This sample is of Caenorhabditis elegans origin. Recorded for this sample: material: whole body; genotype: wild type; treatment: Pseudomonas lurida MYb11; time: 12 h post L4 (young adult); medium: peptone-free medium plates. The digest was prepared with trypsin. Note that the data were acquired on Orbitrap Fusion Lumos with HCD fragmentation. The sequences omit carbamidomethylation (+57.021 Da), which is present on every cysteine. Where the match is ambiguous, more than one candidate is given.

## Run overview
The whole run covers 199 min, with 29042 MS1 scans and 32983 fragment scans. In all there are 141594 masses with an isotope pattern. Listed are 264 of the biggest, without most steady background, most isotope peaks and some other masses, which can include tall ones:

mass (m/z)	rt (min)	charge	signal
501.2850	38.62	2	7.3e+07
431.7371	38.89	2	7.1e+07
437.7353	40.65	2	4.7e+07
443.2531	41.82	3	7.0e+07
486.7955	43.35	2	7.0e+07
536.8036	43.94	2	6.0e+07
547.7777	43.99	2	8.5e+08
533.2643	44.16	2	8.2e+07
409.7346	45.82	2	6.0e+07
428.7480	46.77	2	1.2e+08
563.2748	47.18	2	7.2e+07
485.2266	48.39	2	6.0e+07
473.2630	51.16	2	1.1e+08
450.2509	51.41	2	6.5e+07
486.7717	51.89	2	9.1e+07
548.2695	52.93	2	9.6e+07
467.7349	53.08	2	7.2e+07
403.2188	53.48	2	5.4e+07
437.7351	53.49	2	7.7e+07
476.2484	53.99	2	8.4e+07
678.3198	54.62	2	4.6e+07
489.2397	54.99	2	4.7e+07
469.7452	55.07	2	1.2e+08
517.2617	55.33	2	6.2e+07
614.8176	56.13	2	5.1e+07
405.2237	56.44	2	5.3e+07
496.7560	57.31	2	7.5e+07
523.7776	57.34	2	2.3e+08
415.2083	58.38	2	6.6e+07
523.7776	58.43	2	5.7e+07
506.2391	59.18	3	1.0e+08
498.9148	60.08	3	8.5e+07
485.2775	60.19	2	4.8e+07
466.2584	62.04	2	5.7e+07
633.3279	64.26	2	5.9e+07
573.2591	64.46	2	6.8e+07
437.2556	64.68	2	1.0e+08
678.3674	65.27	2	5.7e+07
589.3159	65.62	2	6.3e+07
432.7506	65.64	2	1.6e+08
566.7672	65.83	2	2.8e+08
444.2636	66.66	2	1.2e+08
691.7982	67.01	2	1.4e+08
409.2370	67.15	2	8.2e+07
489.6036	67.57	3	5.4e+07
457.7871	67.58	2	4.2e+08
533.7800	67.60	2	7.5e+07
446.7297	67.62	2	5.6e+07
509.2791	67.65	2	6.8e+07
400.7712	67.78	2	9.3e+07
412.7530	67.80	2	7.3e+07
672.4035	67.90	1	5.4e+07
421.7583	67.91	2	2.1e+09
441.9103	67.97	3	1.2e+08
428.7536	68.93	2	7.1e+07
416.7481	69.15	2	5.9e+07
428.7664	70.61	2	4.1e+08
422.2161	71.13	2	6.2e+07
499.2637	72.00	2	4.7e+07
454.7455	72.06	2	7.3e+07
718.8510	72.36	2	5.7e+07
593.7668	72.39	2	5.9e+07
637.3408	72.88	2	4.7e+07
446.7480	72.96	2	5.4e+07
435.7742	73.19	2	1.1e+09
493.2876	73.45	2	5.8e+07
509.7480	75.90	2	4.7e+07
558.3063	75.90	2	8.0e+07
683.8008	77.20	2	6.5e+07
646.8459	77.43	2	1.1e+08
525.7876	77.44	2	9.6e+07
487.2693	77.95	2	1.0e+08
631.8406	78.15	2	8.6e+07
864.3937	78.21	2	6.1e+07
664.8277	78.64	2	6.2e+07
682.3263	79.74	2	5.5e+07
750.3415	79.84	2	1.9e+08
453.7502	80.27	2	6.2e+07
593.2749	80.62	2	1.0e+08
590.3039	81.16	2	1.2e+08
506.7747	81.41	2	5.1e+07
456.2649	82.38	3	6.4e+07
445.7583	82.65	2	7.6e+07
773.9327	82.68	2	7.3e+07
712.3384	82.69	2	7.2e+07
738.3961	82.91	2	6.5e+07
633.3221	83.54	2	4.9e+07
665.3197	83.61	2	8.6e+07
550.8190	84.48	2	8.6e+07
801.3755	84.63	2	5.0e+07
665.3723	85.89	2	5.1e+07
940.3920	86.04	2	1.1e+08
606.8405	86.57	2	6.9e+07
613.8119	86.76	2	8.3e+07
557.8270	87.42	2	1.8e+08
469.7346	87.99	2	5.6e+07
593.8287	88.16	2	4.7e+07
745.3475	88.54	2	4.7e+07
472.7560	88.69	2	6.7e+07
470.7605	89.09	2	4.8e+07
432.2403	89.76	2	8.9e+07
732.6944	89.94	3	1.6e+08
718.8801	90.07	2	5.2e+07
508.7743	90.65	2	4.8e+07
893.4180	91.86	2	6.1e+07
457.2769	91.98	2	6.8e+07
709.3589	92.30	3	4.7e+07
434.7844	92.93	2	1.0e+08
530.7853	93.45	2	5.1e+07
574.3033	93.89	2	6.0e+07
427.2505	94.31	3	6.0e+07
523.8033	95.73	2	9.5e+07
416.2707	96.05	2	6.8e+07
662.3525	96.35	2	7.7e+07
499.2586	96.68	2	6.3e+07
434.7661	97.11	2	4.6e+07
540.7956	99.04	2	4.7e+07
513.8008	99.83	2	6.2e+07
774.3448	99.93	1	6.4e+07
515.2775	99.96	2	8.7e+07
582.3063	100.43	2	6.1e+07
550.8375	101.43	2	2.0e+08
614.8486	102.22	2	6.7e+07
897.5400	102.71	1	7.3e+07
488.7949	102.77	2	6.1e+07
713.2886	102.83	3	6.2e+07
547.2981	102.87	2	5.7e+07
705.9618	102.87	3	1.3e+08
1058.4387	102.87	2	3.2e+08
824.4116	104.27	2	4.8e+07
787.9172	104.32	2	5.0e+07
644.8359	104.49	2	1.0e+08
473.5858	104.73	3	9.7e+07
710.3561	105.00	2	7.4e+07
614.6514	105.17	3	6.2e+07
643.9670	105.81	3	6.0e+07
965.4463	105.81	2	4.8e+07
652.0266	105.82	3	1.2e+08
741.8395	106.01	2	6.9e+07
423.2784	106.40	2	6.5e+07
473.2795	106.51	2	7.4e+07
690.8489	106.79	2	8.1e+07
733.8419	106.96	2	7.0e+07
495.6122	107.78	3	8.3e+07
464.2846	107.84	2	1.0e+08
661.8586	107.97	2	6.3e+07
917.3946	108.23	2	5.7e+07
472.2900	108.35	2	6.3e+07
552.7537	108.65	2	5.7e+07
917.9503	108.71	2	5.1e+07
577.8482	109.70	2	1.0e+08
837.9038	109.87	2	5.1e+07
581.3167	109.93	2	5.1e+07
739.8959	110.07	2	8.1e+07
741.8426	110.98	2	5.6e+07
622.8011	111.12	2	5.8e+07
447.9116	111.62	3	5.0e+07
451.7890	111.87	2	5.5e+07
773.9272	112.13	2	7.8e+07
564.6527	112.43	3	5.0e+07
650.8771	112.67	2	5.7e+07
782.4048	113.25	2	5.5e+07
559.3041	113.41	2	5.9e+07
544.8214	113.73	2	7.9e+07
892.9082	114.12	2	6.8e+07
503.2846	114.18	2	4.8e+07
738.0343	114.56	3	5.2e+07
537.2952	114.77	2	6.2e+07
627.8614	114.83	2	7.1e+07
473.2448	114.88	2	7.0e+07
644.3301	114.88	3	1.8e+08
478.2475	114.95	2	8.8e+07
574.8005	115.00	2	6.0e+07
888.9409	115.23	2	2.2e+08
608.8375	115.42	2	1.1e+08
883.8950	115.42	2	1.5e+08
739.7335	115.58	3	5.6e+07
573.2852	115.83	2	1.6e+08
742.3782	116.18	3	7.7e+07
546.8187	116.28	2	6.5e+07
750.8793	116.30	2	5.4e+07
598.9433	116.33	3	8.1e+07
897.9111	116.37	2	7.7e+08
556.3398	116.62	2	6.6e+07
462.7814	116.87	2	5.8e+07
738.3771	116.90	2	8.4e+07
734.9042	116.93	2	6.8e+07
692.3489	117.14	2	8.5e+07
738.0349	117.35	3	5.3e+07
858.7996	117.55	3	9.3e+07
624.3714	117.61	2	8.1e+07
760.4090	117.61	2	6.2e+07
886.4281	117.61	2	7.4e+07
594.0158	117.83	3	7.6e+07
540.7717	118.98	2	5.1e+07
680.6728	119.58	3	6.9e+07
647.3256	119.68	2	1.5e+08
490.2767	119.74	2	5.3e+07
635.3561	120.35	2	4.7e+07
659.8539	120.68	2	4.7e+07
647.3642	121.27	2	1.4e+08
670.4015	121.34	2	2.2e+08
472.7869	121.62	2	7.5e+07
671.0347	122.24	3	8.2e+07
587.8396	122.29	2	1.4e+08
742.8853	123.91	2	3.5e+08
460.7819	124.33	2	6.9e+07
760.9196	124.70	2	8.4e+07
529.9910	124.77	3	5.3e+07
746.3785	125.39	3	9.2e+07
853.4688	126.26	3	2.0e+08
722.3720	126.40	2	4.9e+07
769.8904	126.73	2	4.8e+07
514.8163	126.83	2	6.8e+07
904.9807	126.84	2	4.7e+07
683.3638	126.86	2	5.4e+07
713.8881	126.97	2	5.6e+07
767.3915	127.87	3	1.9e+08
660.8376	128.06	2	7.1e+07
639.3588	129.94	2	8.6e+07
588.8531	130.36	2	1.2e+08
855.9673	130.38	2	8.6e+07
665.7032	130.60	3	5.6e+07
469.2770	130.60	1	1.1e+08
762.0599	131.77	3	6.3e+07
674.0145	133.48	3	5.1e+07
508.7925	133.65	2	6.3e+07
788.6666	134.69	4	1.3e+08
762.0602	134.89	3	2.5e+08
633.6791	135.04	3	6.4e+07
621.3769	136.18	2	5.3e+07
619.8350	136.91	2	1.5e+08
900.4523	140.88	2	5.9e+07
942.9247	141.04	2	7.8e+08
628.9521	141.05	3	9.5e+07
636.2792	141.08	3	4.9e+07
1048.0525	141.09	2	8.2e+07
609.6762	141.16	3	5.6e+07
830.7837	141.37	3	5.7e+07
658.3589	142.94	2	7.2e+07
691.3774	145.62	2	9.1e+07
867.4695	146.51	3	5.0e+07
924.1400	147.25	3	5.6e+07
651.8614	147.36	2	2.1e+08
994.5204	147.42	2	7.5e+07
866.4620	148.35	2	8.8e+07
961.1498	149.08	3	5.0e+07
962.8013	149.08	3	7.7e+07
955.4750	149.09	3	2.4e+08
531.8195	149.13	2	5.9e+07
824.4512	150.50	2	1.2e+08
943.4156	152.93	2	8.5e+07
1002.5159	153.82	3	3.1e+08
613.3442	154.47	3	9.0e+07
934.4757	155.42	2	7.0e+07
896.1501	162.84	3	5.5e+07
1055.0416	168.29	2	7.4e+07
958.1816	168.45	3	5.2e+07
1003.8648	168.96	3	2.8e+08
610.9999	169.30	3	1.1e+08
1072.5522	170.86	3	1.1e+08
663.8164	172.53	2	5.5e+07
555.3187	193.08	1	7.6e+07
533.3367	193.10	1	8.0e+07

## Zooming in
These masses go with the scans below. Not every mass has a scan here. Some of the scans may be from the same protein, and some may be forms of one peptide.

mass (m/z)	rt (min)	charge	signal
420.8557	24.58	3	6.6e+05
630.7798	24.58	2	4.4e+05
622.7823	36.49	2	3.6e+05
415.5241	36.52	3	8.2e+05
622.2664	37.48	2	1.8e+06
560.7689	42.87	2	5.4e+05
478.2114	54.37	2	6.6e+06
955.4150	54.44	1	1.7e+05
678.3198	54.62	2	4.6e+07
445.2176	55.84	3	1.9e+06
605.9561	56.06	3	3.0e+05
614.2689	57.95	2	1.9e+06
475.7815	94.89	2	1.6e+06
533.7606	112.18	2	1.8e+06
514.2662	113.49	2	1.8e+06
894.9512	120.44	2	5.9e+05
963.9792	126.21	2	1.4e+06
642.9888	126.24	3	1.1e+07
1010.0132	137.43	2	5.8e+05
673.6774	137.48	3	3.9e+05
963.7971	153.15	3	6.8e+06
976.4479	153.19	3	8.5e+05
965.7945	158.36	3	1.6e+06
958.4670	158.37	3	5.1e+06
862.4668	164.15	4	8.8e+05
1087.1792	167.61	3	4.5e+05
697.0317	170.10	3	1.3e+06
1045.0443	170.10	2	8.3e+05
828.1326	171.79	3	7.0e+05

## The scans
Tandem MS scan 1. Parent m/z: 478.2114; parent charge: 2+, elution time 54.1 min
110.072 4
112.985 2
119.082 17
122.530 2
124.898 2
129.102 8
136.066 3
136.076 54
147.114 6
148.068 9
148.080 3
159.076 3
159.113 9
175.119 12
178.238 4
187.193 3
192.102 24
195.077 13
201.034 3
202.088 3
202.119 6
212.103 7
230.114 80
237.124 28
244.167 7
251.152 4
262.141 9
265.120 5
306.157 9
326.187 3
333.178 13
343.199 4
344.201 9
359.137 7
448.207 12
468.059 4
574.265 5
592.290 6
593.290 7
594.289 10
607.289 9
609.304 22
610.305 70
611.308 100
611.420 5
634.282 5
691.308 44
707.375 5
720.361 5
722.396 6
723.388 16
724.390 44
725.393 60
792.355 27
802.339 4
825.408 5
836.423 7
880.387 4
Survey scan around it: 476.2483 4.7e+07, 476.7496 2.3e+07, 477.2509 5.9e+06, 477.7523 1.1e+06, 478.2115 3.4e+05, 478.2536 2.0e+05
Fragment matches:
| m/z | ion |
|---|---|
| 147.114 | y(1) +K |
| 262.141 | y(2) +D |
| 333.178 | y(3) +A |
| 448.207 | y(4) +D |
| 634.282 | y(5) +W |
| 691.308 | y(6) +G |
| 792.355 | y(7) +T |
| 265.120 | b(2) +YT |
| 129.102 | y(1)-H2O |
| 237.124 | a(2) |
| 359.137 | GWD internal |
| 136.076 | Imm-Y |
Proposed peptides:
* YTGWDADK (99%)
Source protein: Up-regulated in Daf-2 domain-containing protein (pud-1.2, G5EET8)

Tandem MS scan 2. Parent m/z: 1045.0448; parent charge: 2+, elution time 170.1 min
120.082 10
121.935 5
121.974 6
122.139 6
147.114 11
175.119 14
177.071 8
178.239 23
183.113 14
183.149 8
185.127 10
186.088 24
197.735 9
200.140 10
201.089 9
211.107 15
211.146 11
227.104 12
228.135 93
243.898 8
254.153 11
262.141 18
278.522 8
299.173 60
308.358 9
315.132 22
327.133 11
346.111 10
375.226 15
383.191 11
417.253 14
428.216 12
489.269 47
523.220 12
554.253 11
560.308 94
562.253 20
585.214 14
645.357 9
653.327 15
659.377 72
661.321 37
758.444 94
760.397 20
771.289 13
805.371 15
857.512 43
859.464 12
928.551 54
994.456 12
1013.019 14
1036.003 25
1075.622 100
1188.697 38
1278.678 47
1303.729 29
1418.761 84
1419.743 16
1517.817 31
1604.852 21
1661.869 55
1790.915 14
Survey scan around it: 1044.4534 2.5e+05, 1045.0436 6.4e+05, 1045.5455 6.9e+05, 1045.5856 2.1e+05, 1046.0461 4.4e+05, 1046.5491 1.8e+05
Fragment matches:
| m/z | ion |
|---|---|
| 147.114 | y(1) +K |
| 262.141 | y(2) +D |
| 375.226 | y(3) +L |
| 489.269 | y(4) +N |
| 560.308 | y(5) +A |
| 659.377 | y(6) +V |
| 758.444 | y(7) +V |
| 857.512 | y(8) +V |
| 928.551 | y(9) +A |
| 1075.622 | y(10) +F |
| 1188.697 | y(11) +I |
| 1303.729 | y(12) +D |
| 1418.761 | y(13) +D |
| 1517.817 | y(14) +V |
| 1604.852 | y(15) +S |
| 1661.869 | y(16) +G |
| 1790.915 | y(17) +E |
| 228.135 | b(2) +IN |
| 299.173 | b(3) +A |
| 428.216 | b(4) +E |
| 211.107 | b(2)-NH3 |
| 554.253 | b(6)-H2O |
| 653.327 | b(7)-H2O |
| 200.140 | a(2) |
| 186.088 | NA internal |
| 201.089 | AE internal |
| 315.132 | NAE internal |
| 417.253 | FAVV internal |
| 120.082 | Imm-F |
Proposed peptides:
* INAEGSVDDIFAVVVANLDK (99%)
Source protein: Adenylate kinase isoenzyme 1 (F38B2.4, Q20140)

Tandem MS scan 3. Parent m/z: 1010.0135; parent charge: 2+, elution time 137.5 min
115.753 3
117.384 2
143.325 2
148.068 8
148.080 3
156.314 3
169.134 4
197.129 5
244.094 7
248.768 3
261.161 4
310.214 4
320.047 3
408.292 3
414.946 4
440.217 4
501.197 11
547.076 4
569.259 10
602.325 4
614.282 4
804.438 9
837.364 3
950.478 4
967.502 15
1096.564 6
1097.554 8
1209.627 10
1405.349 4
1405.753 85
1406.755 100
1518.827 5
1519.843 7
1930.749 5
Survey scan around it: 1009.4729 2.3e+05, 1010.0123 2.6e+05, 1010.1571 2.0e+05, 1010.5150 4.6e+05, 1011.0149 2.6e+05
Fragment matches:
| m/z | ion |
|---|---|
| 804.438 | y(6) |
| 967.502 | y(7) +Y |
| 1096.564 | y(8) +E |
| 1209.627 | y(9) +L |
| 1405.753 | y(11) +PV |
| 1518.827 | y(12) +I |
| 501.197 | b(5) |
| 614.282 | b(6) +I |
| 950.478 | y(7)-NH3 |
| 169.134 | PV-CO internal |
| 197.129 | PV internal |
| 244.094 | EN internal |
| 310.214 | IPV internal |
| 602.325 | PVLEY internal |
| 1406.755 | y(11) isotope |
| 1519.843 | y(12) isotope |
Proposed peptides:
* GAENEIPVLEYPLQQYR (90%)
Source protein: Acyl-coenzyme A oxidase acox-3 (acox-3, Q20992)

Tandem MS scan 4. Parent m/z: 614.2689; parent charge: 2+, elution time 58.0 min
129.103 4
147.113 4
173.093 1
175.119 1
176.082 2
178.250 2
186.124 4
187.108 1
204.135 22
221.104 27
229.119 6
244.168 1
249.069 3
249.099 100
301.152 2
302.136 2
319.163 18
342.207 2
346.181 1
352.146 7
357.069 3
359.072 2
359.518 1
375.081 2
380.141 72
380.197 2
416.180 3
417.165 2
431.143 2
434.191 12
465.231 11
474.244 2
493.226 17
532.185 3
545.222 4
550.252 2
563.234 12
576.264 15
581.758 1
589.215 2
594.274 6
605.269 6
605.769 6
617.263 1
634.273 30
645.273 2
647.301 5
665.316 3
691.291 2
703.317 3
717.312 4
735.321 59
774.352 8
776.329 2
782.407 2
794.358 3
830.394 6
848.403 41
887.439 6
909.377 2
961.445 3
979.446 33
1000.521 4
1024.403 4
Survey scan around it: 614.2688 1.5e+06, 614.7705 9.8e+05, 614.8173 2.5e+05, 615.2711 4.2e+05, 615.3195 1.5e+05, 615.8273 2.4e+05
Fragment matches:
| m/z | ion |
|---|---|
| 147.113 | y(1) +K |
| 204.135 | y(2) +G |
| 319.163 | y(3) +D |
| 434.191 | y(4) +D |
| 563.234 | y(5) +E |
| 634.273 | y(6) +A |
| 735.321 | y(7) +T |
| 848.403 | y(8) +L |
| 979.446 | y(9) +M |
| 249.099 | b(2) +(pyro)-QH |
| 380.141 | b(3) +M |
| 493.226 | b(4) +L |
| 594.274 | b(5) +T |
| 665.316 | b(6) +A |
| 794.358 | b(7) +E |
| 909.377 | b(8) +D |
| 1024.403 | b(9) +D |
| 129.103 | y(1)-H2O |
| 186.124 | y(2)-H2O |
| 187.108 | y(2)-NH3 |
| 301.152 | y(3)-H2O |
| 302.136 | y(3)-NH3 |
| 416.180 | y(4)-H2O |
| 417.165 | y(4)-NH3 |
| 545.222 | y(5)-H2O |
| 717.312 | y(7)-H2O |
| 830.394 | y(8)-H2O |
| 576.264 | b(5)-H2O |
| 647.301 | b(6)-H2O |
| 221.104 | a(2) |
| 352.146 | a(3) |
| 465.231 | a(4) |
| 605.269 | precursor-H2O++ |
| 173.093 | TA internal |
| 346.181 | MLT internal |
| 431.143 | AEDD internal |
| 605.769 | precursor-H2O++ isotope |
Proposed peptides:
* (pyro)-QHMLTAEDDGK (99%)
Source protein: Up-regulated in Daf-2 domain-containing protein (pud-1.2, G5EET8)

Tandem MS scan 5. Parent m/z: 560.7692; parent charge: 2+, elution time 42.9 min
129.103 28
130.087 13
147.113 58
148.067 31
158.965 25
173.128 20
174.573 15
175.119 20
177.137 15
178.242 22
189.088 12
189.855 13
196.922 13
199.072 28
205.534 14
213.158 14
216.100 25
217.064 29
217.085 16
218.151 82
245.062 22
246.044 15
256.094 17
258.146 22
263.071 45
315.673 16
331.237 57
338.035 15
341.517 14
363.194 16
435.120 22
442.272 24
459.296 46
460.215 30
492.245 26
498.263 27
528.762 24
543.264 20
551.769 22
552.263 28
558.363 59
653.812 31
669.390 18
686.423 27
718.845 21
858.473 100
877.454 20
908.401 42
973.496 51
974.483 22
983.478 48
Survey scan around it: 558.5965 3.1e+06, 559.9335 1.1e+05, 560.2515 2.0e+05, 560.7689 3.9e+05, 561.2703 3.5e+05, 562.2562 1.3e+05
Fragment matches:
| m/z | ion |
|---|---|
| 147.113 | y(1) +K |
| 218.151 | y(2) +A |
| 331.237 | y(3) +I |
| 459.296 | y(4) +Q |
| 558.363 | y(5) +V |
| 686.423 | y(6) +Q |
| 858.473 | y(8) +GD |
| 973.496 | y(9) +D |
| 263.071 | b(2) +M(ox)D |
| 435.120 | b(4) +GD |
| 129.103 | y(1)-H2O |
| 130.087 | y(1)-NH3 |
| 442.272 | y(4)-NH3 |
| 199.072 | b(2)-CH4SO |
| 245.062 | b(2)-H2O |
| 256.094 | b(3)-CH4SO |
| 551.769 | precursor-H2O++ |
| 552.263 | precursor-NH3++ |
Proposed peptides:
* M(ox)DGDQVQIAK (99%)
Source protein: Uridine and thymidine phosphorylase (upp-1, Q23588)

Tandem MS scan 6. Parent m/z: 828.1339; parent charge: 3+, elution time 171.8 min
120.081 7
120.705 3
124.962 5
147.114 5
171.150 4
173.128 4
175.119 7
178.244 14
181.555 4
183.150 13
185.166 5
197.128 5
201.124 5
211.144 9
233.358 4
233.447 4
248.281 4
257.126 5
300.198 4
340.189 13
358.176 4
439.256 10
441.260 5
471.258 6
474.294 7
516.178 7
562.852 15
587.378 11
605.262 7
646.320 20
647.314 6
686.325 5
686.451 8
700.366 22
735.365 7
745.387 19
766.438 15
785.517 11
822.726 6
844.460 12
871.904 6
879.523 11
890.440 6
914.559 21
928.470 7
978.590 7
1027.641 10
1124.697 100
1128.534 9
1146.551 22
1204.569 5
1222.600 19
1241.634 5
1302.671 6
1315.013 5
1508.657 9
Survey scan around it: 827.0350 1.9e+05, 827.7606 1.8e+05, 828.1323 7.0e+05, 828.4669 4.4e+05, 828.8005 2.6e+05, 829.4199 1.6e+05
Fragment matches:
| m/z | ion |
|---|---|
| 147.114 | y(1) +K |
| 474.294 | y(4) +DLV |
| 587.378 | y(5) +L |
| 686.451 | y(6) +V |
| 785.517 | y(7) +V |
| 914.559 | y(8) +E |
| 1027.641 | y(9) +L |
| 1124.697 | y(10) +P |
| 562.852 | y(10)++ |
| 257.126 | b(3) +GAQ |
| 471.258 | b(5) +LT |
| 1146.551 | b(12) |
| 1128.534 | b(12)-H2O |
| 1241.634 | b(13)-H2O |
| 183.150 | PL-CO internal |
| 197.128 | VP internal |
| 211.144 | PL internal |
| 340.189 | PLE internal |
| 439.256 | VPLE internal |
Proposed peptides:
* GAQLTAIM(ox)ESGALVPLEVVLDLVK (90%)
Source protein: Adenylate kinase isoenzyme 1 (F38B2.4, Q20140)

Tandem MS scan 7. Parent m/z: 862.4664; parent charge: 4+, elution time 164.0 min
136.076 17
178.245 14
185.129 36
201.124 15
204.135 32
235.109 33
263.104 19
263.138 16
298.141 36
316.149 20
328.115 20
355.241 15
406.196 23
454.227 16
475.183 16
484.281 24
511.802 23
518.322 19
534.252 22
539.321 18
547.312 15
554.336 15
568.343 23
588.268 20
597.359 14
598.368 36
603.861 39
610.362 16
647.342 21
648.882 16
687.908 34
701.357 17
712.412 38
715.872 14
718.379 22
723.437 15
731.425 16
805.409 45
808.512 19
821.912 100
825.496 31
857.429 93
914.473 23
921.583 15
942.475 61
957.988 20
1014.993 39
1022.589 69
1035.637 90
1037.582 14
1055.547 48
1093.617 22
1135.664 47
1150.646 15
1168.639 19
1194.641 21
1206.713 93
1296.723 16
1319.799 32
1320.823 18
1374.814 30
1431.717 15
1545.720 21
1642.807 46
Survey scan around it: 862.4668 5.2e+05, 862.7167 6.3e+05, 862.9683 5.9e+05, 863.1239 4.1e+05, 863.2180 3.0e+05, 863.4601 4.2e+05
Fragment matches:
| m/z | ion |
|---|---|
| 204.135 | y(2) +GK |
| 406.196 | y(4) +SD |
| 534.252 | y(6) +GA |
| 647.342 | y(7) +L |
| 718.379 | y(8) +A |
| 805.409 | y(9) +S |
| 942.475 | y(10) +H |
| 1055.547 | y(11) +L |
| 1168.639 | y(12) +I |
| 715.872 | y(14)++ +DF |
| 1642.807 | y(16) +PD |
| 821.912 | y(16)++ |
| 857.429 | y(17)++ +A |
| 1014.993 | y(20)++ +DSI |
| 185.129 | b(2) +LA |
| 484.281 | b(5) +VAE |
| 597.359 | b(6) +L |
| 1022.589 | b(10) |
| 511.802 | b(10)++ |
| 1135.664 | b(11) +I |
| 568.343 | b(11)++ |
| 1206.713 | b(12) +A |
| 603.861 | b(12)++ |
| 1319.799 | b(13) +L |
| 701.357 | y(8)-NH3 |
| 201.124 | SI internal |
| 235.109 | DF-CO internal |
| 263.104 | DF internal |
| 298.141 | PEA internal |
| 316.149 | DSI internal |
| 328.115 | PDD internal |
| 475.183 | PDDF internal |
| 588.268 | PDDFI internal |
Proposed peptides:
* LAVAELKPEAIALVDSIAPDDFILHSALGASDGK (99%)
Source protein: Acyl-coenzyme A oxidase acox-3 (acox-3, Q20992)

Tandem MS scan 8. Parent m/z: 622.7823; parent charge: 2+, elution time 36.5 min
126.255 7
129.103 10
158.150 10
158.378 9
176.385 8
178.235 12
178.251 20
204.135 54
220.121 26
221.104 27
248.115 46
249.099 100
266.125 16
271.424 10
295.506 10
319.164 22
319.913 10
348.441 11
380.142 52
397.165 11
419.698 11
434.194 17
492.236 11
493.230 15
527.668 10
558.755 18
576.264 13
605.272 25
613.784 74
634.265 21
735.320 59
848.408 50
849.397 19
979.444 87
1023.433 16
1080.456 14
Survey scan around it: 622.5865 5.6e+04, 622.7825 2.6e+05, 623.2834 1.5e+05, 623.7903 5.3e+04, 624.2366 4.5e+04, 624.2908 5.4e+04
Against scan 4, the neutral mass is about 17.03 Da heavier. The peaks in common include scan 4's y(2), y(3), y(4), y(6), y(7), y(8) and y(9). Shifted by that mass: scan 4's b(2) to 266.125, b(3) to 397.165.
Fragment matches:
| m/z | ion |
|---|---|
| 204.135 | y(2) +GK |
| 319.164 | y(3) +D |
| 434.194 | y(4) +D |
| 634.265 | y(6) +AE |
| 735.320 | y(7) +T |
| 848.408 | y(8) +L |
| 979.444 | y(9) +M |
| 558.755 | y(10)++ +H |
| 266.125 | b(2) +QH |
| 397.165 | b(3) +M |
| 129.103 | y(1)-H2O |
| 248.115 | b(2)-H2O |
| 249.099 | b(2)-NH3 |
| 380.142 | b(3)-NH3 |
| 492.236 | b(4)-H2O |
| 493.230 | b(4)-NH3 |
| 1023.433 | b(9)-H2O |
| 1080.456 | b(10)-H2O |
| 613.784 | precursor-H2O++ |
Proposed peptides:
* QHMLTAEDDGK (99%)
Source protein: Up-regulated in Daf-2 domain-containing protein (pud-1.2, G5EET8)

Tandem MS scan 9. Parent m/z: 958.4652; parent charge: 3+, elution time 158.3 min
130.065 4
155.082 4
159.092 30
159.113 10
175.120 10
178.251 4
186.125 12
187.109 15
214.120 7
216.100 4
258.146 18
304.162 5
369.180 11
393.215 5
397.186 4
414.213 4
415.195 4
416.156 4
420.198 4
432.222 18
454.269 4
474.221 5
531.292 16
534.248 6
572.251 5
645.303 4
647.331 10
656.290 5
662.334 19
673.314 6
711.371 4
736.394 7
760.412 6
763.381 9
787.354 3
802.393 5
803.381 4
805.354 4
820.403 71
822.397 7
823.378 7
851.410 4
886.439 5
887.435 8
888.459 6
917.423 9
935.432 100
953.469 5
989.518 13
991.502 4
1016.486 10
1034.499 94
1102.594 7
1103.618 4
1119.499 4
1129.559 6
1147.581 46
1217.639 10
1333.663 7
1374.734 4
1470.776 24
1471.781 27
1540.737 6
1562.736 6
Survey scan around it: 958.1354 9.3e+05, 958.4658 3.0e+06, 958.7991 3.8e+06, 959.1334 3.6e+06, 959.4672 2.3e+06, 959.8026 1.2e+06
Fragment matches:
| m/z | ion |
|---|---|
| 175.120 | y(1) +R |
| 304.162 | y(2) +E |
| 432.222 | y(3) +Q |
| 531.292 | y(4) +V |
| 662.334 | y(5) +M |
| 763.381 | y(6) +T |
| 820.403 | y(7) +G |
| 935.432 | y(8) +D |
| 1034.499 | y(9) +V |
| 1147.581 | y(10) +L |
| 1333.663 | y(11) +W |
| 1562.736 | y(13) +DN |
| 187.109 | b(2) +SV |
| 258.146 | b(3) +A |
| 953.469 | b(9) |
| 1540.737 | b(15) |
| 414.213 | y(3)-H2O |
| 415.195 | y(3)-NH3 |
| 645.303 | y(5)-NH3 |
| 802.393 | y(7)-H2O |
| 803.381 | y(7)-NH3 |
| 917.423 | y(8)-H2O |
| 1016.486 | y(9)-H2O |
| 822.397 | y(14)-H2O++ |
| 851.410 | y(15)-NH3++ |
| 159.113 | a(2) |
| 216.100 | NT internal |
| 416.156 | DNW internal |
| 159.092 | Imm-W |
Proposed peptides:
* SVAYNTGFLTTGVDNWLVDGTMVQER (99%)
Source protein: Up-regulated in Daf-2 domain-containing protein (pud-1.2, G5EET8)

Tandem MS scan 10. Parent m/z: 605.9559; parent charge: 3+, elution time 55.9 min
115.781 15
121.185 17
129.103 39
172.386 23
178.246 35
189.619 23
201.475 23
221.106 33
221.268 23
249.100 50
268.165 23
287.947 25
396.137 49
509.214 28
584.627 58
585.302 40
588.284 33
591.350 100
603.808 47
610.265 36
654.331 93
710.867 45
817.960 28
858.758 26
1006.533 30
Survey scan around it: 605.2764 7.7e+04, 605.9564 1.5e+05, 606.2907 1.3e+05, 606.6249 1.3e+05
Fragment matches:
| m/z | ion |
|---|---|
| 591.350 | y(5) |
| 1006.533 | y(9) |
| 603.808 | y(11)++ +AE |
| 654.331 | y(12)++ +T |
| 710.867 | y(13)++ +L |
| 249.100 | b(2) +(pyro)-QH |
| 396.137 | b(3) +M(ox) |
| 509.214 | b(4) +L |
| 610.265 | b(5) +T |
| 221.106 | a(2) |
| 584.627 | precursor-CH4SO+++ |
Proposed peptides:
* (pyro)-QHM(ox)LTAEDDGKTTTIR (90%)
Source protein: Up-regulated in Daf-2 domain-containing protein (pud-1.2, G5EET8)

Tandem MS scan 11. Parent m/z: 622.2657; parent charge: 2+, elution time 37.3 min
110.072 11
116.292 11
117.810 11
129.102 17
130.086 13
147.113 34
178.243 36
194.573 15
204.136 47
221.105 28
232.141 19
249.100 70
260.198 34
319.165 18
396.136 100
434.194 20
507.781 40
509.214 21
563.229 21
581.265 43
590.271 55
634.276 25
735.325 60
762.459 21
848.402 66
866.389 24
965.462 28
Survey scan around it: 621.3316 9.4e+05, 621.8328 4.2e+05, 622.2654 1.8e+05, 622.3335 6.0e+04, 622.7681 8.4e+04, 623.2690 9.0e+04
Compared with scan 4, the neutral mass is about 15.99 Da heavier. Shared peaks include that scan's y(1), y(2), y(3), y(4), y(5), y(6), y(7) and y(8). Moved by the same mass: that scan's b(3) to 396.136, b(4) to 509.214.
Fragment matches:
| m/z | ion |
|---|---|
| 147.113 | y(1) +K |
| 204.136 | y(2) +G |
| 319.165 | y(3) +D |
| 434.194 | y(4) +D |
| 563.229 | y(5) +E |
| 634.276 | y(6) +A |
| 735.325 | y(7) +T |
| 848.402 | y(8) +L |
| 249.100 | b(2) +(pyro)-QH |
| 396.136 | b(3) +M(ox) |
| 509.214 | b(4) +L |
| 129.102 | y(1)-H2O |
| 130.086 | y(1)-NH3 |
| 221.105 | a(2) |
| 590.271 | precursor-CH4SO++ |
| 110.072 | Imm-H |
Proposed peptides:
* (pyro)-QHM(ox)LTAEDDGK (99%)
Source protein: Up-regulated in Daf-2 domain-containing protein (pud-1.2, G5EET8)

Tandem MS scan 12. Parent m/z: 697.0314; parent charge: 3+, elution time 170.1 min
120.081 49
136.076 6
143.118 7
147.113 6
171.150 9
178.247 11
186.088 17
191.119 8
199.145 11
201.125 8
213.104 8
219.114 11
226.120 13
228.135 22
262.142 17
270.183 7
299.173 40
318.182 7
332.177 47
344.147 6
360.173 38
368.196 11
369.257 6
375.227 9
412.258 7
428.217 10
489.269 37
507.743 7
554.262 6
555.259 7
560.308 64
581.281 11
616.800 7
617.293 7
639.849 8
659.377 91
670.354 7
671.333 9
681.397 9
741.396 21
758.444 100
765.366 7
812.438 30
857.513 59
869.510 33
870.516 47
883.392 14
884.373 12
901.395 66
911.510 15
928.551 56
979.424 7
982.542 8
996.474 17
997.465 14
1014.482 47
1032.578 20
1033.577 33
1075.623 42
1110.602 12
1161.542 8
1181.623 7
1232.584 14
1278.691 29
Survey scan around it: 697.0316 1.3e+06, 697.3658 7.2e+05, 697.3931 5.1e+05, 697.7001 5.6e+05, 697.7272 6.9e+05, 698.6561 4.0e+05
Same neutral mass as scan 2, in a different charge state and at about the same time. The peaks in common include that scan's y(3), y(4), y(5), y(6), y(7), y(8), y(9) and y(10).
Fragment matches:
| m/z | ion |
|---|---|
| 147.113 | y(1) +K |
| 262.142 | y(2) +D |
| 375.227 | y(3) +L |
| 489.269 | y(4) +N |
| 560.308 | y(5) +A |
| 659.377 | y(6) +V |
| 758.444 | y(7) +V |
| 857.513 | y(8) +V |
| 928.551 | y(9) +A |
| 1075.623 | y(10) +F |
| 228.135 | b(2) +IN |
| 299.173 | b(3) +A |
| 428.217 | b(4) +E |
| 671.333 | b(7) +GSV |
| 901.395 | b(9) +DD |
| 1014.482 | b(10) +I |
| 1161.542 | b(11) +F |
| 1232.584 | b(12) +A |
| 554.262 | b(6)-H2O |
| 883.392 | b(9)-H2O |
| 884.373 | b(9)-NH3 |
| 996.474 | b(10)-H2O |
| 171.150 | VV-CO internal |
| 191.119 | FA-CO internal |
| 199.145 | VV internal |
| 219.114 | FA internal |
| 270.183 | AVV internal |
| 318.182 | FAV internal |
| 344.147 | DDI internal |
| 120.081 | Imm-F |
Proposed peptides:
* INAEGSVDDIFAVVVANLDK (99%)
Source protein: Adenylate kinase isoenzyme 1 (F38B2.4, Q20140)
Probable second peptide in the scan: NAIISSLIPAGAAVAAFASFAK (3+, m/z 697.39): b(2) 186.088, b(4) 412.258, y(6) 670.354, y(7) 741.396, y(8) 812.438, y(9) 911.510, y(10) 982.542, y(12) 1110.602, y(14) 1278.691

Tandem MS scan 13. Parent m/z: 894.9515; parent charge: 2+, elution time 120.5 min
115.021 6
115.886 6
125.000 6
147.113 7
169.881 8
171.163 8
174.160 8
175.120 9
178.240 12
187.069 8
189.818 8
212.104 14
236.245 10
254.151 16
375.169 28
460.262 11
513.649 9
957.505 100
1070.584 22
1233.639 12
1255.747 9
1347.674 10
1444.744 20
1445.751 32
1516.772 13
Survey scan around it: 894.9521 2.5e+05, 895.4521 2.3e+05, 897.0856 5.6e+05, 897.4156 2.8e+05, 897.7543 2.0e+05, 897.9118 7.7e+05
Fragment matches:
| m/z | ion |
|---|---|
| 175.120 | y(1) +R |
| 957.505 | y(8) |
| 1070.584 | y(9) +I |
| 1233.639 | y(10) +Y |
| 1347.674 | y(11) +N |
| 1444.744 | y(12) +P |
| 212.104 | PN internal |
| 375.169 | PNY internal |
| 1445.751 | y(12) isotope |
Proposed peptides:
* ICAPNYIPTQDDILR (90%)
Source protein: Guanine nucleotide-binding protein alpha-16 subunit (gpa-16, Q9N2V6)

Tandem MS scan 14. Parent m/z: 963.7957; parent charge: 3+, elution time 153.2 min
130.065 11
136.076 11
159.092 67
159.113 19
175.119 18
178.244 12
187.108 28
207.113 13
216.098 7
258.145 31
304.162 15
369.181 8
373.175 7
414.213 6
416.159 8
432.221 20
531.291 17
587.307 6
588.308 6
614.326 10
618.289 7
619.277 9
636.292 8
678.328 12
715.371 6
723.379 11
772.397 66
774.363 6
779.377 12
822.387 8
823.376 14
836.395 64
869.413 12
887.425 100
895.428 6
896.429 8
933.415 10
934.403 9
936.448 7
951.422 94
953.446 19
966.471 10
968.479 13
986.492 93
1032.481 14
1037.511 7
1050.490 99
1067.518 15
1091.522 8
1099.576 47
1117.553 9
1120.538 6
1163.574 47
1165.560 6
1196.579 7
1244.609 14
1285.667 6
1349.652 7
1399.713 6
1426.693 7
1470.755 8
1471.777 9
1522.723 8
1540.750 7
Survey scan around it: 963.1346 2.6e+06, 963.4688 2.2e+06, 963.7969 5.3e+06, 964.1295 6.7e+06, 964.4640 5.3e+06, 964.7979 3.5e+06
Relative to scan 9, this peptide measures about 15.99 Da heavier. Recurring here: that scan's b(2), b(3), y(1), y(2), y(3) and y(4). Shifted by that mass: that scan's y(5) to 678.328, y(6) to 779.377, y(7) to 836.395, y(8) to 951.422, y(9) to 1050.490.
Fragment matches:
| m/z | ion |
|---|---|
| 175.119 | y(1) +R |
| 304.162 | y(2) +E |
| 432.221 | y(3) +Q |
| 531.291 | y(4) +V |
| 678.328 | y(5) +M(ox) |
| 779.377 | y(6) +T |
| 836.395 | y(7) +G |
| 951.422 | y(8) +D |
| 1050.490 | y(9) +V |
| 1163.574 | y(10) +L |
| 1349.652 | y(11) +W |
| 187.108 | b(2) +SV |
| 258.145 | b(3) +A |
| 1426.693 | b(14) |
| 414.213 | y(3)-H2O |
| 614.326 | y(5)-CH4SO |
| 715.371 | y(6)-CH4SO |
| 772.397 | y(7)-CH4SO |
| 887.425 | y(8)-CH4SO |
| 933.415 | y(8)-H2O |
| 934.403 | y(8)-NH3 |
| 986.492 | y(9)-CH4SO |
| 1032.481 | y(9)-H2O |
| 1099.576 | y(10)-CH4SO |
| 618.289 | b(6)-H2O |
| 619.277 | b(6)-NH3 |
| 822.387 | b(8)-H2O |
| 936.448 | b(9)-NH3 |
| 1522.723 | b(15)-H2O |
| 159.113 | a(2) |
| 216.098 | NT internal |
| 373.175 | TGVD internal |
| 416.159 | DNW internal |
| 136.076 | Imm-Y |
| 159.092 | Imm-W |
Proposed peptides:
* SVAYNTGFLTTGVDNWLVDGTM(ox)VQER (99%)
Source protein: Up-regulated in Daf-2 domain-containing protein (pud-1.2, G5EET8)

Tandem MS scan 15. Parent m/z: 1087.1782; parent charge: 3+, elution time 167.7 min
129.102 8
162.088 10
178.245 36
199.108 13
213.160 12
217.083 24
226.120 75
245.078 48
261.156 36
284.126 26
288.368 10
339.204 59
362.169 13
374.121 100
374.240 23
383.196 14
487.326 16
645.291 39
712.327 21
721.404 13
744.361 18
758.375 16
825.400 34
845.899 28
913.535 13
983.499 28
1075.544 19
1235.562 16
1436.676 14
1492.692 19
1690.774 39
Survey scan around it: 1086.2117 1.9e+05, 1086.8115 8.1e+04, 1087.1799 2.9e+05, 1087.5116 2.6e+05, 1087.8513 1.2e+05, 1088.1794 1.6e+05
Fragment matches: none
Proposed peptides: not identified
Seems to contain ions of: DEEIPQIPDAVFDVPTGAECDDMNLLLNK (3+, m/z 1086.84): b(2) 245.078, y(2) 261.156, b(3) 374.121, y(3) 374.240, y(4) 487.326, b(7) 825.400, y(9) 1075.544, y(15) 1690.774

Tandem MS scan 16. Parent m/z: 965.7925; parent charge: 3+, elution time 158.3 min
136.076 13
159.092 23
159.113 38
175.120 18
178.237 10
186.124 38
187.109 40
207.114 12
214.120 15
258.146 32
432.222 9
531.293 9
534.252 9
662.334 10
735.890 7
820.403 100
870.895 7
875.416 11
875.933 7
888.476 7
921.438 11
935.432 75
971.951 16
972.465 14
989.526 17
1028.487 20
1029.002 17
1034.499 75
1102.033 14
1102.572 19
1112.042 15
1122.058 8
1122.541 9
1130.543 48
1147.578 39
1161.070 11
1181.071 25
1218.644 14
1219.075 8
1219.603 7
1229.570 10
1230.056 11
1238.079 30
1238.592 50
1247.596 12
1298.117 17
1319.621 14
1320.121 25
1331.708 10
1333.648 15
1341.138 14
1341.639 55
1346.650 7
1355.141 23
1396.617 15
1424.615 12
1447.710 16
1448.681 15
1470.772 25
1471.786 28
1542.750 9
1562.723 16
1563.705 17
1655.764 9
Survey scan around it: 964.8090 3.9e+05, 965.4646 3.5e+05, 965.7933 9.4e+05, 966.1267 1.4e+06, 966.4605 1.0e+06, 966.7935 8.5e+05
Relative to scan 9, this peptide measures about 21.98 Da heavier. Shared peaks include that scan's y(3), y(4), y(5), y(7), y(8), y(9), y(10) and y(11). Moved by the same mass: scan 9's b(15) to 1562.723.
Fragment matches:
| m/z | ion |
|---|---|
| 175.120 | y(1) +R |
| 432.222 | y(3) +QE |
| 531.293 | y(4) +V |
| 662.334 | y(5) +M |
| 820.403 | y(7) +GT |
| 935.432 | y(8) +D |
| 1034.499 | y(9) +V |
| 1147.578 | y(10) +L |
| 1333.648 | y(11) +W |
| 1447.710 | y(12) +N |
| 870.895 | y(15)++ +GVD(na) |
| 921.438 | y(16)++ +T |
| 971.951 | y(17)++ +T |
| 1028.487 | y(18)++ +L |
| 1102.033 | y(19)++ +F |
| 1130.543 | y(20)++ +G |
| 1181.071 | y(21)++ +T |
| 1238.079 | y(22)++ +N |
| 1319.621 | y(23)++ +Y |
| 1355.141 | y(24)++ +A |
| 187.109 | b(2) +SV |
| 258.146 | b(3) +A |
| 1448.681 | b(14) |
| 1562.723 | b(15) +N |
| 1229.570 | y(22)-NH3++ |
| 159.113 | a(2) |
| 136.076 | Imm-Y |
| 159.092 | Imm-W |
| 1238.592 | y(22)++ isotope |
| 1320.121 | y(23)++ isotope |
Proposed peptides:
* SVAYNTGFLTTGVDNWLVDGTMVQER, carrying a sodium ion in place of a proton (+21.982 Da) at an undetermined site (90%)
Source protein: Up-regulated in Daf-2 domain-containing protein (pud-1.2, G5EET8)

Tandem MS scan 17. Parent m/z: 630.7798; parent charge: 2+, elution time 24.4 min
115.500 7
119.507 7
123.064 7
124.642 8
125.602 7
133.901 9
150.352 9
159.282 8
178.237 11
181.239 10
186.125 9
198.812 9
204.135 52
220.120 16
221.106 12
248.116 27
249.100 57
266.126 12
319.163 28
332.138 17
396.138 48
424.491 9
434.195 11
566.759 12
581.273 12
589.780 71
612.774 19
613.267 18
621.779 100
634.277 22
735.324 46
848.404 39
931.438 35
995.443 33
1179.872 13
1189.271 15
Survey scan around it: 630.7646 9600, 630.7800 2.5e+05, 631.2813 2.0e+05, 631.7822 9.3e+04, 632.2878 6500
Compared with scan 8, the neutral mass is about 16.00 Da heavier. Recurring here: that scan's b(2), y(2), y(3), y(4), y(6), y(7) and y(8). Moved by the same mass, divided by the ion's charge: scan 8's y(9) to 995.443, y(10)++ to 566.759.
Fragment matches:
| m/z | ion |
|---|---|
| 204.135 | y(2) +GK |
| 319.163 | y(3) +D |
| 434.195 | y(4) +D |
| 634.277 | y(6) +AE |
| 735.324 | y(7) +T |
| 848.404 | y(8) +L |
| 995.443 | y(9) +M(ox) |
| 566.759 | y(10)++ +H |
| 266.126 | b(2) +QH |
| 186.125 | y(2)-H2O |
| 931.438 | y(9)-CH4SO |
| 248.116 | b(2)-H2O |
| 249.100 | b(2)-NH3 |
| 396.138 | b(3)-NH3 |
| 621.779 | precursor-H2O++ |
Proposed peptides:
* QHM(ox)LTAEDDGK (99%)
Source protein: Up-regulated in Daf-2 domain-containing protein (pud-1.2, G5EET8)

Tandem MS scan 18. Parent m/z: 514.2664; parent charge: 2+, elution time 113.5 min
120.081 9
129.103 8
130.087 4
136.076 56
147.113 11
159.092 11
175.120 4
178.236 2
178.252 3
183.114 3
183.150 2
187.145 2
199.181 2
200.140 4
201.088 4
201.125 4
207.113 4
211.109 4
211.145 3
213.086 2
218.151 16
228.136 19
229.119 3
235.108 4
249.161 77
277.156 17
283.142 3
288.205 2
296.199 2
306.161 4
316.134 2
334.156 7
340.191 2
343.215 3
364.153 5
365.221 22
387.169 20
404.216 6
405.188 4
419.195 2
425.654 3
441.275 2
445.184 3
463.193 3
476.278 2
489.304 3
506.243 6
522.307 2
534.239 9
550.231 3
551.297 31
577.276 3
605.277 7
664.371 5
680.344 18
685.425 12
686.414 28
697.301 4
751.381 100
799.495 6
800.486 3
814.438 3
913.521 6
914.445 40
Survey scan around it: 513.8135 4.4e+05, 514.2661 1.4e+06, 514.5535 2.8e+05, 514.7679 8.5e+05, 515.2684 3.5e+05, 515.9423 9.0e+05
Fragment matches:
| m/z | ion |
|---|---|
| 147.113 | y(1) +K |
| 218.151 | y(2) +A |
| 365.221 | y(3) +F |
| 551.297 | y(4) +W |
| 680.344 | y(5) +E |
| 751.381 | y(6) +A |
| 914.445 | y(7) +Y |
| 277.156 | b(2) +LY |
| 129.103 | y(1)-H2O |
| 130.087 | y(1)-NH3 |
| 200.140 | y(2)-H2O |
| 201.125 | y(2)-NH3 |
| 249.161 | a(2) |
| 201.088 | AE internal |
| 207.113 | YA-CO internal |
| 235.108 | YA internal |
| 306.161 | WF-CO internal |
| 334.156 | WF internal |
| 364.153 | YAE internal |
| 387.169 | AEW internal |
| 534.239 | AEWF internal |
| 550.231 | YAEW internal |
| 120.081 | Imm-F |
| 136.076 | Imm-Y |
| 159.092 | Imm-W |
Proposed peptides:
* LYAEWFAK (99%)
Source protein: Uridine and thymidine phosphorylase (upp-1, Q23588)

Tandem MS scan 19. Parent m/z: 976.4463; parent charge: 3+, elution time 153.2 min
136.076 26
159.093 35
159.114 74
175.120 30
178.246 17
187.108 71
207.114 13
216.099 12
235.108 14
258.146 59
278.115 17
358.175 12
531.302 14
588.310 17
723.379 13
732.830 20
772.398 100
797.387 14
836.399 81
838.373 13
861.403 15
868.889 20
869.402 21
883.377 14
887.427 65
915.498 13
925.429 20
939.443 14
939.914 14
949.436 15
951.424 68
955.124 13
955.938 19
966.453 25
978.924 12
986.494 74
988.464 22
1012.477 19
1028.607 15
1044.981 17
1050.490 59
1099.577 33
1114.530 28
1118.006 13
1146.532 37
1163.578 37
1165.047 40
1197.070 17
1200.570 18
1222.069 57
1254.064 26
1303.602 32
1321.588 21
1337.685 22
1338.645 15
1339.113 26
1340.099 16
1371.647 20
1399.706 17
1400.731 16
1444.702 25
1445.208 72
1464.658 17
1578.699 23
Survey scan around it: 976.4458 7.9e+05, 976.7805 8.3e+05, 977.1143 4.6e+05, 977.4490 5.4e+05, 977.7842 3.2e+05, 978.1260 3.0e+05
Compared with scan 14, this peptide measures about 37.95 Da heavier. Shared peaks include that scan's b(2), b(3), y(1), y(7), y(8), y(9) and y(10). Moved by the same mass: scan 14's b(14) to 1464.658.
Fragment matches:
| m/z | ion |
|---|---|
| 175.120 | y(1) +R |
| 836.399 | y(7) |
| 951.424 | y(8) +D |
| 1050.490 | y(9) +V |
| 1163.578 | y(10) +L |
| 1118.006 | y(19)++ |
| 1146.532 | y(20)++ +G |
| 1197.070 | y(21)++ +T |
| 1254.064 | y(22)++ +N |
| 187.108 | b(2) +SV |
| 258.146 | b(3) +A |
| 1464.658 | b(14) |
| 1578.699 | b(15) +N |
| 772.398 | y(7)-CH4SO |
| 887.427 | y(8)-CH4SO |
| 986.494 | y(9)-CH4SO |
| 1099.577 | y(10)-CH4SO |
| 1399.706 | y(12)-CH4SO |
| 978.924 | y(17)-H2O++ |
| 1114.530 | y(20)-CH4SO++ |
| 1165.047 | y(21)-CH4SO++ |
| 1222.069 | y(22)-CH4SO++ |
| 159.114 | a(2) |
| 955.124 | precursor-CH4SO+++ |
| 136.076 | Imm-Y |
| 159.093 | Imm-W |
Proposed peptides:
* SVAYNTGFLTTGVDNWLVDGTM(ox)VQER + a potassium ion in place of a proton (+37.956 Da) (site open) (90%)
Source protein: Up-regulated in Daf-2 domain-containing protein (pud-1.2, G5EET8)

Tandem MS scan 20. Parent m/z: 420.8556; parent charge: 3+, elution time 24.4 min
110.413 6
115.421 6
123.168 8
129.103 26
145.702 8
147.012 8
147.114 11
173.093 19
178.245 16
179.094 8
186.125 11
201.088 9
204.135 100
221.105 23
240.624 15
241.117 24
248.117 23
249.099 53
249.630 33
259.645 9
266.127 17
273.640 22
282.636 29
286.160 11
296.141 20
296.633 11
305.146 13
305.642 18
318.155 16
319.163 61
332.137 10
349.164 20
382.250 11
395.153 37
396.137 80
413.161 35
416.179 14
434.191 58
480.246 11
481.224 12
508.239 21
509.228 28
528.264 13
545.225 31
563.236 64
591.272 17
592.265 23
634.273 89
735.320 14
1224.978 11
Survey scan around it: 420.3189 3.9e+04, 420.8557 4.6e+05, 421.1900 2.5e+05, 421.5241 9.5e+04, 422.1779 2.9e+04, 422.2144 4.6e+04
Same neutral mass as scan 17, at another charge and at about the same time. Recurring here: scan 17's b(2), y(2), y(3), y(4), y(6) and y(7).
Fragment matches:
| m/z | ion |
|---|---|
| 147.114 | y(1) +K |
| 204.135 | y(2) +G |
| 319.163 | y(3) +D |
| 434.191 | y(4) +D |
| 563.236 | y(5) +E |
| 634.273 | y(6) +A |
| 735.320 | y(7) +T |
| 266.127 | b(2) +QH |
| 413.161 | b(3) +M(ox) |
| 129.103 | y(1)-H2O |
| 186.125 | y(2)-H2O |
| 416.179 | y(4)-H2O |
| 545.225 | y(5)-H2O |
| 248.117 | b(2)-H2O |
| 249.099 | b(2)-NH3 |
| 349.164 | b(3)-CH4SO |
| 395.153 | b(3)-H2O |
| 396.137 | b(3)-NH3 |
| 508.239 | b(4)-H2O |
| 305.146 | b(5)-H2O++ |
| 305.642 | b(5)-NH3++ |
| 173.093 | TA internal |
| 201.088 | AE internal |
Proposed peptides:
* QHM(ox)LTAEDDGK (99%)
Source protein: Up-regulated in Daf-2 domain-containing protein (pud-1.2, G5EET8)

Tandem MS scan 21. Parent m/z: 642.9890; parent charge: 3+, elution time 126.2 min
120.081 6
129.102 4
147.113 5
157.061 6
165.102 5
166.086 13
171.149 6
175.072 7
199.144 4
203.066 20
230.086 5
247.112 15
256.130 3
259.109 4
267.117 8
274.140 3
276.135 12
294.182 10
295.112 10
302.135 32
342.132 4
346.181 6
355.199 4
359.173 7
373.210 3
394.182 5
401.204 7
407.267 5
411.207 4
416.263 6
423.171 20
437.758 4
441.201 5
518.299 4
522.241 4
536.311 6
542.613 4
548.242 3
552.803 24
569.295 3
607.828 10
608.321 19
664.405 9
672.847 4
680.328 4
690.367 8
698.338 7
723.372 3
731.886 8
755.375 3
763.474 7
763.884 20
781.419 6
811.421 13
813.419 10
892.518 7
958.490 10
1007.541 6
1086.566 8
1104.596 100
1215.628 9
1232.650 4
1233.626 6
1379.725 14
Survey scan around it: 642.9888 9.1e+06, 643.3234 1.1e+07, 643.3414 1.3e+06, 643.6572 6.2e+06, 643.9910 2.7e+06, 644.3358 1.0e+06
Fragment matches:
| m/z | ion |
|---|---|
| 147.113 | y(1) +K |
| 294.182 | y(2) +F |
| 407.267 | y(3) +I |
| 536.311 | y(4) +E |
| 664.405 | y(5) +K |
| 763.474 | y(6) +V |
| 892.518 | y(7) +E |
| 1007.541 | y(8) +D |
| 1104.596 | y(9) +P |
| 552.803 | y(9)++ |
| 1232.650 | y(10) +Q |
| 1379.725 | y(11) +F |
| 690.367 | y(11)++ |
| 763.884 | y(12)++ +M(ox) |
| 813.419 | y(13)++ +V |
| 542.613 | y(13)+++ |
| 203.066 | b(2) +SD |
| 302.135 | b(3) +V |
| 401.204 | b(4) +V |
| 548.242 | b(5) +M(ox) |
| 129.102 | y(1)-H2O |
| 518.299 | y(4)-H2O |
| 437.758 | y(7)-H2O++ |
| 1215.628 | y(10)-NH3 |
| 607.828 | y(10)-H2O++ |
| 608.321 | y(10)-NH3++ |
| 731.886 | y(12)-CH4SO++ |
| 755.375 | y(12)-NH3++ |
| 781.419 | y(13)-CH4SO++ |
| 175.072 | a(2) |
| 274.140 | a(3) |
| 373.210 | a(4) |
| 171.149 | VV-CO internal |
| 199.144 | VV internal |
| 247.112 | VM(ox) internal |
| 267.117 | M(ox)F-CO internal |
| 276.135 | FQ internal |
| 295.112 | M(ox)F internal |
| 342.132 | PDE internal |
| 346.181 | VVM(ox) internal |
| 394.182 | VM(ox)F internal |
| 423.171 | M(ox)FQ internal |
| 441.201 | PDEV internal |
| 522.241 | VM(ox)FQ internal |
| 569.295 | PDEVK internal |
| 698.338 | PDEVKE internal |
| 120.081 | Imm-F |
Proposed peptides:
* SDVVM(ox)FQPDEVKEIFK (99%)
Source protein: Up-regulated in Daf-2 domain-containing protein (pud-1.2, G5EET8)

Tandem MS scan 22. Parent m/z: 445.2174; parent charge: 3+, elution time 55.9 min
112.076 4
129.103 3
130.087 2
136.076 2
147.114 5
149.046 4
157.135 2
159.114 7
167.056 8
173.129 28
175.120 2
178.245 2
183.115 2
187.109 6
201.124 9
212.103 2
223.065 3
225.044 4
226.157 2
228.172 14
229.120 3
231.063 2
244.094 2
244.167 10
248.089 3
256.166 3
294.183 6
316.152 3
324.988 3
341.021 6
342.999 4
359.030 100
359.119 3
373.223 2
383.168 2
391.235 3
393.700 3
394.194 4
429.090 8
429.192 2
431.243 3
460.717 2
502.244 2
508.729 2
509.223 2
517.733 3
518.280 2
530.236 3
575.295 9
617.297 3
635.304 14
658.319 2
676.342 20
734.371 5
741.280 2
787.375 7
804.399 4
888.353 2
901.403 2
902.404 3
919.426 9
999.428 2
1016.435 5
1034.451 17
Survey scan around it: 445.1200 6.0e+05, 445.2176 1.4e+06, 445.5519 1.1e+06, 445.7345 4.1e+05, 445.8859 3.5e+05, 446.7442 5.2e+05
Fragment matches:
| m/z | ion |
|---|---|
| 147.114 | y(1) +K |
| 294.183 | y(2) +F |
| 431.243 | y(3) +H |
| 518.280 | y(4) +S |
| 575.295 | y(5) +G |
| 676.342 | y(6) +T |
| 804.399 | y(7) +Q |
| 919.426 | y(8) +N(deam) |
| 1034.451 | y(9) +D |
| 517.733 | y(9)++ |
| 187.109 | b(2) +VS |
| 129.103 | y(1)-H2O |
| 130.087 | y(1)-NH3 |
| 787.375 | y(7)-NH3 |
| 393.700 | y(7)-H2O++ |
| 394.194 | y(7)-NH3++ |
| 901.403 | y(8)-H2O |
| 902.404 | y(8)-NH3 |
| 1016.435 | y(9)-H2O |
| 508.729 | y(9)-H2O++ |
| 509.223 | y(9)-NH3++ |
| 159.114 | a(2) |
| 316.152 | SID internal |
| 359.119 | DN(deam)Q internal |
| 383.168 | TGSH internal |
| 429.192 | GSHF internal |
Proposed peptides:
* VSIDN(deam)QTGSHFK (98%)
Source protein: Up-regulated in Daf-2 domain-containing protein (pud-1.2, G5EET8)

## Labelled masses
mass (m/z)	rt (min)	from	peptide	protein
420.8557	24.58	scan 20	QHM(ox)LTAEDDGK	pud-1.2
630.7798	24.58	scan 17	QHM(ox)LTAEDDGK	pud-1.2
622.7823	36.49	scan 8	QHMLTAEDDGK	pud-1.2
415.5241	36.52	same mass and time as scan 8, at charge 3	QHMLTAEDDGK	pud-1.2
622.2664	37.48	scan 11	(pyro)-QHM(ox)LTAEDDGK	pud-1.2
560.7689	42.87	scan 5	M(ox)DGDQVQIAK	upp-1
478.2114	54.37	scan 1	YTGWDADK	pud-1.2
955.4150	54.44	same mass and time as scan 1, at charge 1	YTGWDADK	pud-1.2
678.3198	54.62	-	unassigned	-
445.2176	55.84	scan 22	VSIDN(deam)QTGSHFK	pud-1.2
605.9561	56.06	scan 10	(pyro)-QHM(ox)LTAEDDGKTTTIR	pud-1.2
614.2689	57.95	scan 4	(pyro)-QHMLTAEDDGK	pud-1.2
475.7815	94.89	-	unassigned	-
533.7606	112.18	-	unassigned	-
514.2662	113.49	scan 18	LYAEWFAK	upp-1
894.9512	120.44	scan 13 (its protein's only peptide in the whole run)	ICAPNYIPTQDDILR	gpa-16 (rests on one peptide)
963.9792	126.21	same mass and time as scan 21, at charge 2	SDVVM(ox)FQPDEVKEIFK	pud-1.2
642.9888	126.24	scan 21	SDVVM(ox)FQPDEVKEIFK	pud-1.2
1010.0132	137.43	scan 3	GAENEIPVLEYPLQQYR	acox-3
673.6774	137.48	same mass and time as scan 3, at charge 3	GAENEIPVLEYPLQQYR	acox-3
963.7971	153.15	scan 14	SVAYNTGFLTTGVDNWLVDGTM(ox)VQER	pud-1.2
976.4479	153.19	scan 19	SVAYNTGFLTTGVDNWLVDGTM(ox)VQER and a potassium ion in place of a proton (+37.956 Da), position not fixed by the fragments	pud-1.2
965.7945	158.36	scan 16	SVAYNTGFLTTGVDNWLVDGTMVQER plus a sodium ion in place of a proton (+21.982 Da), site not determined	pud-1.2
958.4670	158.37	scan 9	SVAYNTGFLTTGVDNWLVDGTMVQER	pud-1.2
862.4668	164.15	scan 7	LAVAELKPEAIALVDSIAPDDFILHSALGASDGK	acox-3
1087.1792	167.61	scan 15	unassigned	-
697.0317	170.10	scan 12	INAEGSVDDIFAVVVANLDK	F38B2.4
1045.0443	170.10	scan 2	INAEGSVDDIFAVVVANLDK	F38B2.4
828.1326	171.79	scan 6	GAQLTAIM(ox)ESGALVPLEVVLDLVK	F38B2.4

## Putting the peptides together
- Scans 1, 4, 8, 9, 10, 11, 14, 16, 17, 19, 20, 21 and 22: 6 peptides of Up-regulated in Daf-2 domain-containing protein (pud-1.2, G5EET8). These scans cover residues 17-28, 35-84 and 114-129 of its 151 residues.
- Scans 2, 6 and 12: 2 peptides of Adenylate kinase isoenzyme 1 (F38B2.4, Q20140). These scans cover residues 66-89 and 186-205 of its 210 residues.
- Scans 3 and 7: 2 peptides of Acyl-coenzyme A oxidase acox-3 (acox-3, Q20992). These scans cover residues 321-337 and 598-631 of its 667 residues.
- Scans 5 and 18: 2 peptides of Uridine and thymidine phosphorylase (upp-1, Q23588). These scans cover residues 59-66 and 262-271 of its 295 residues.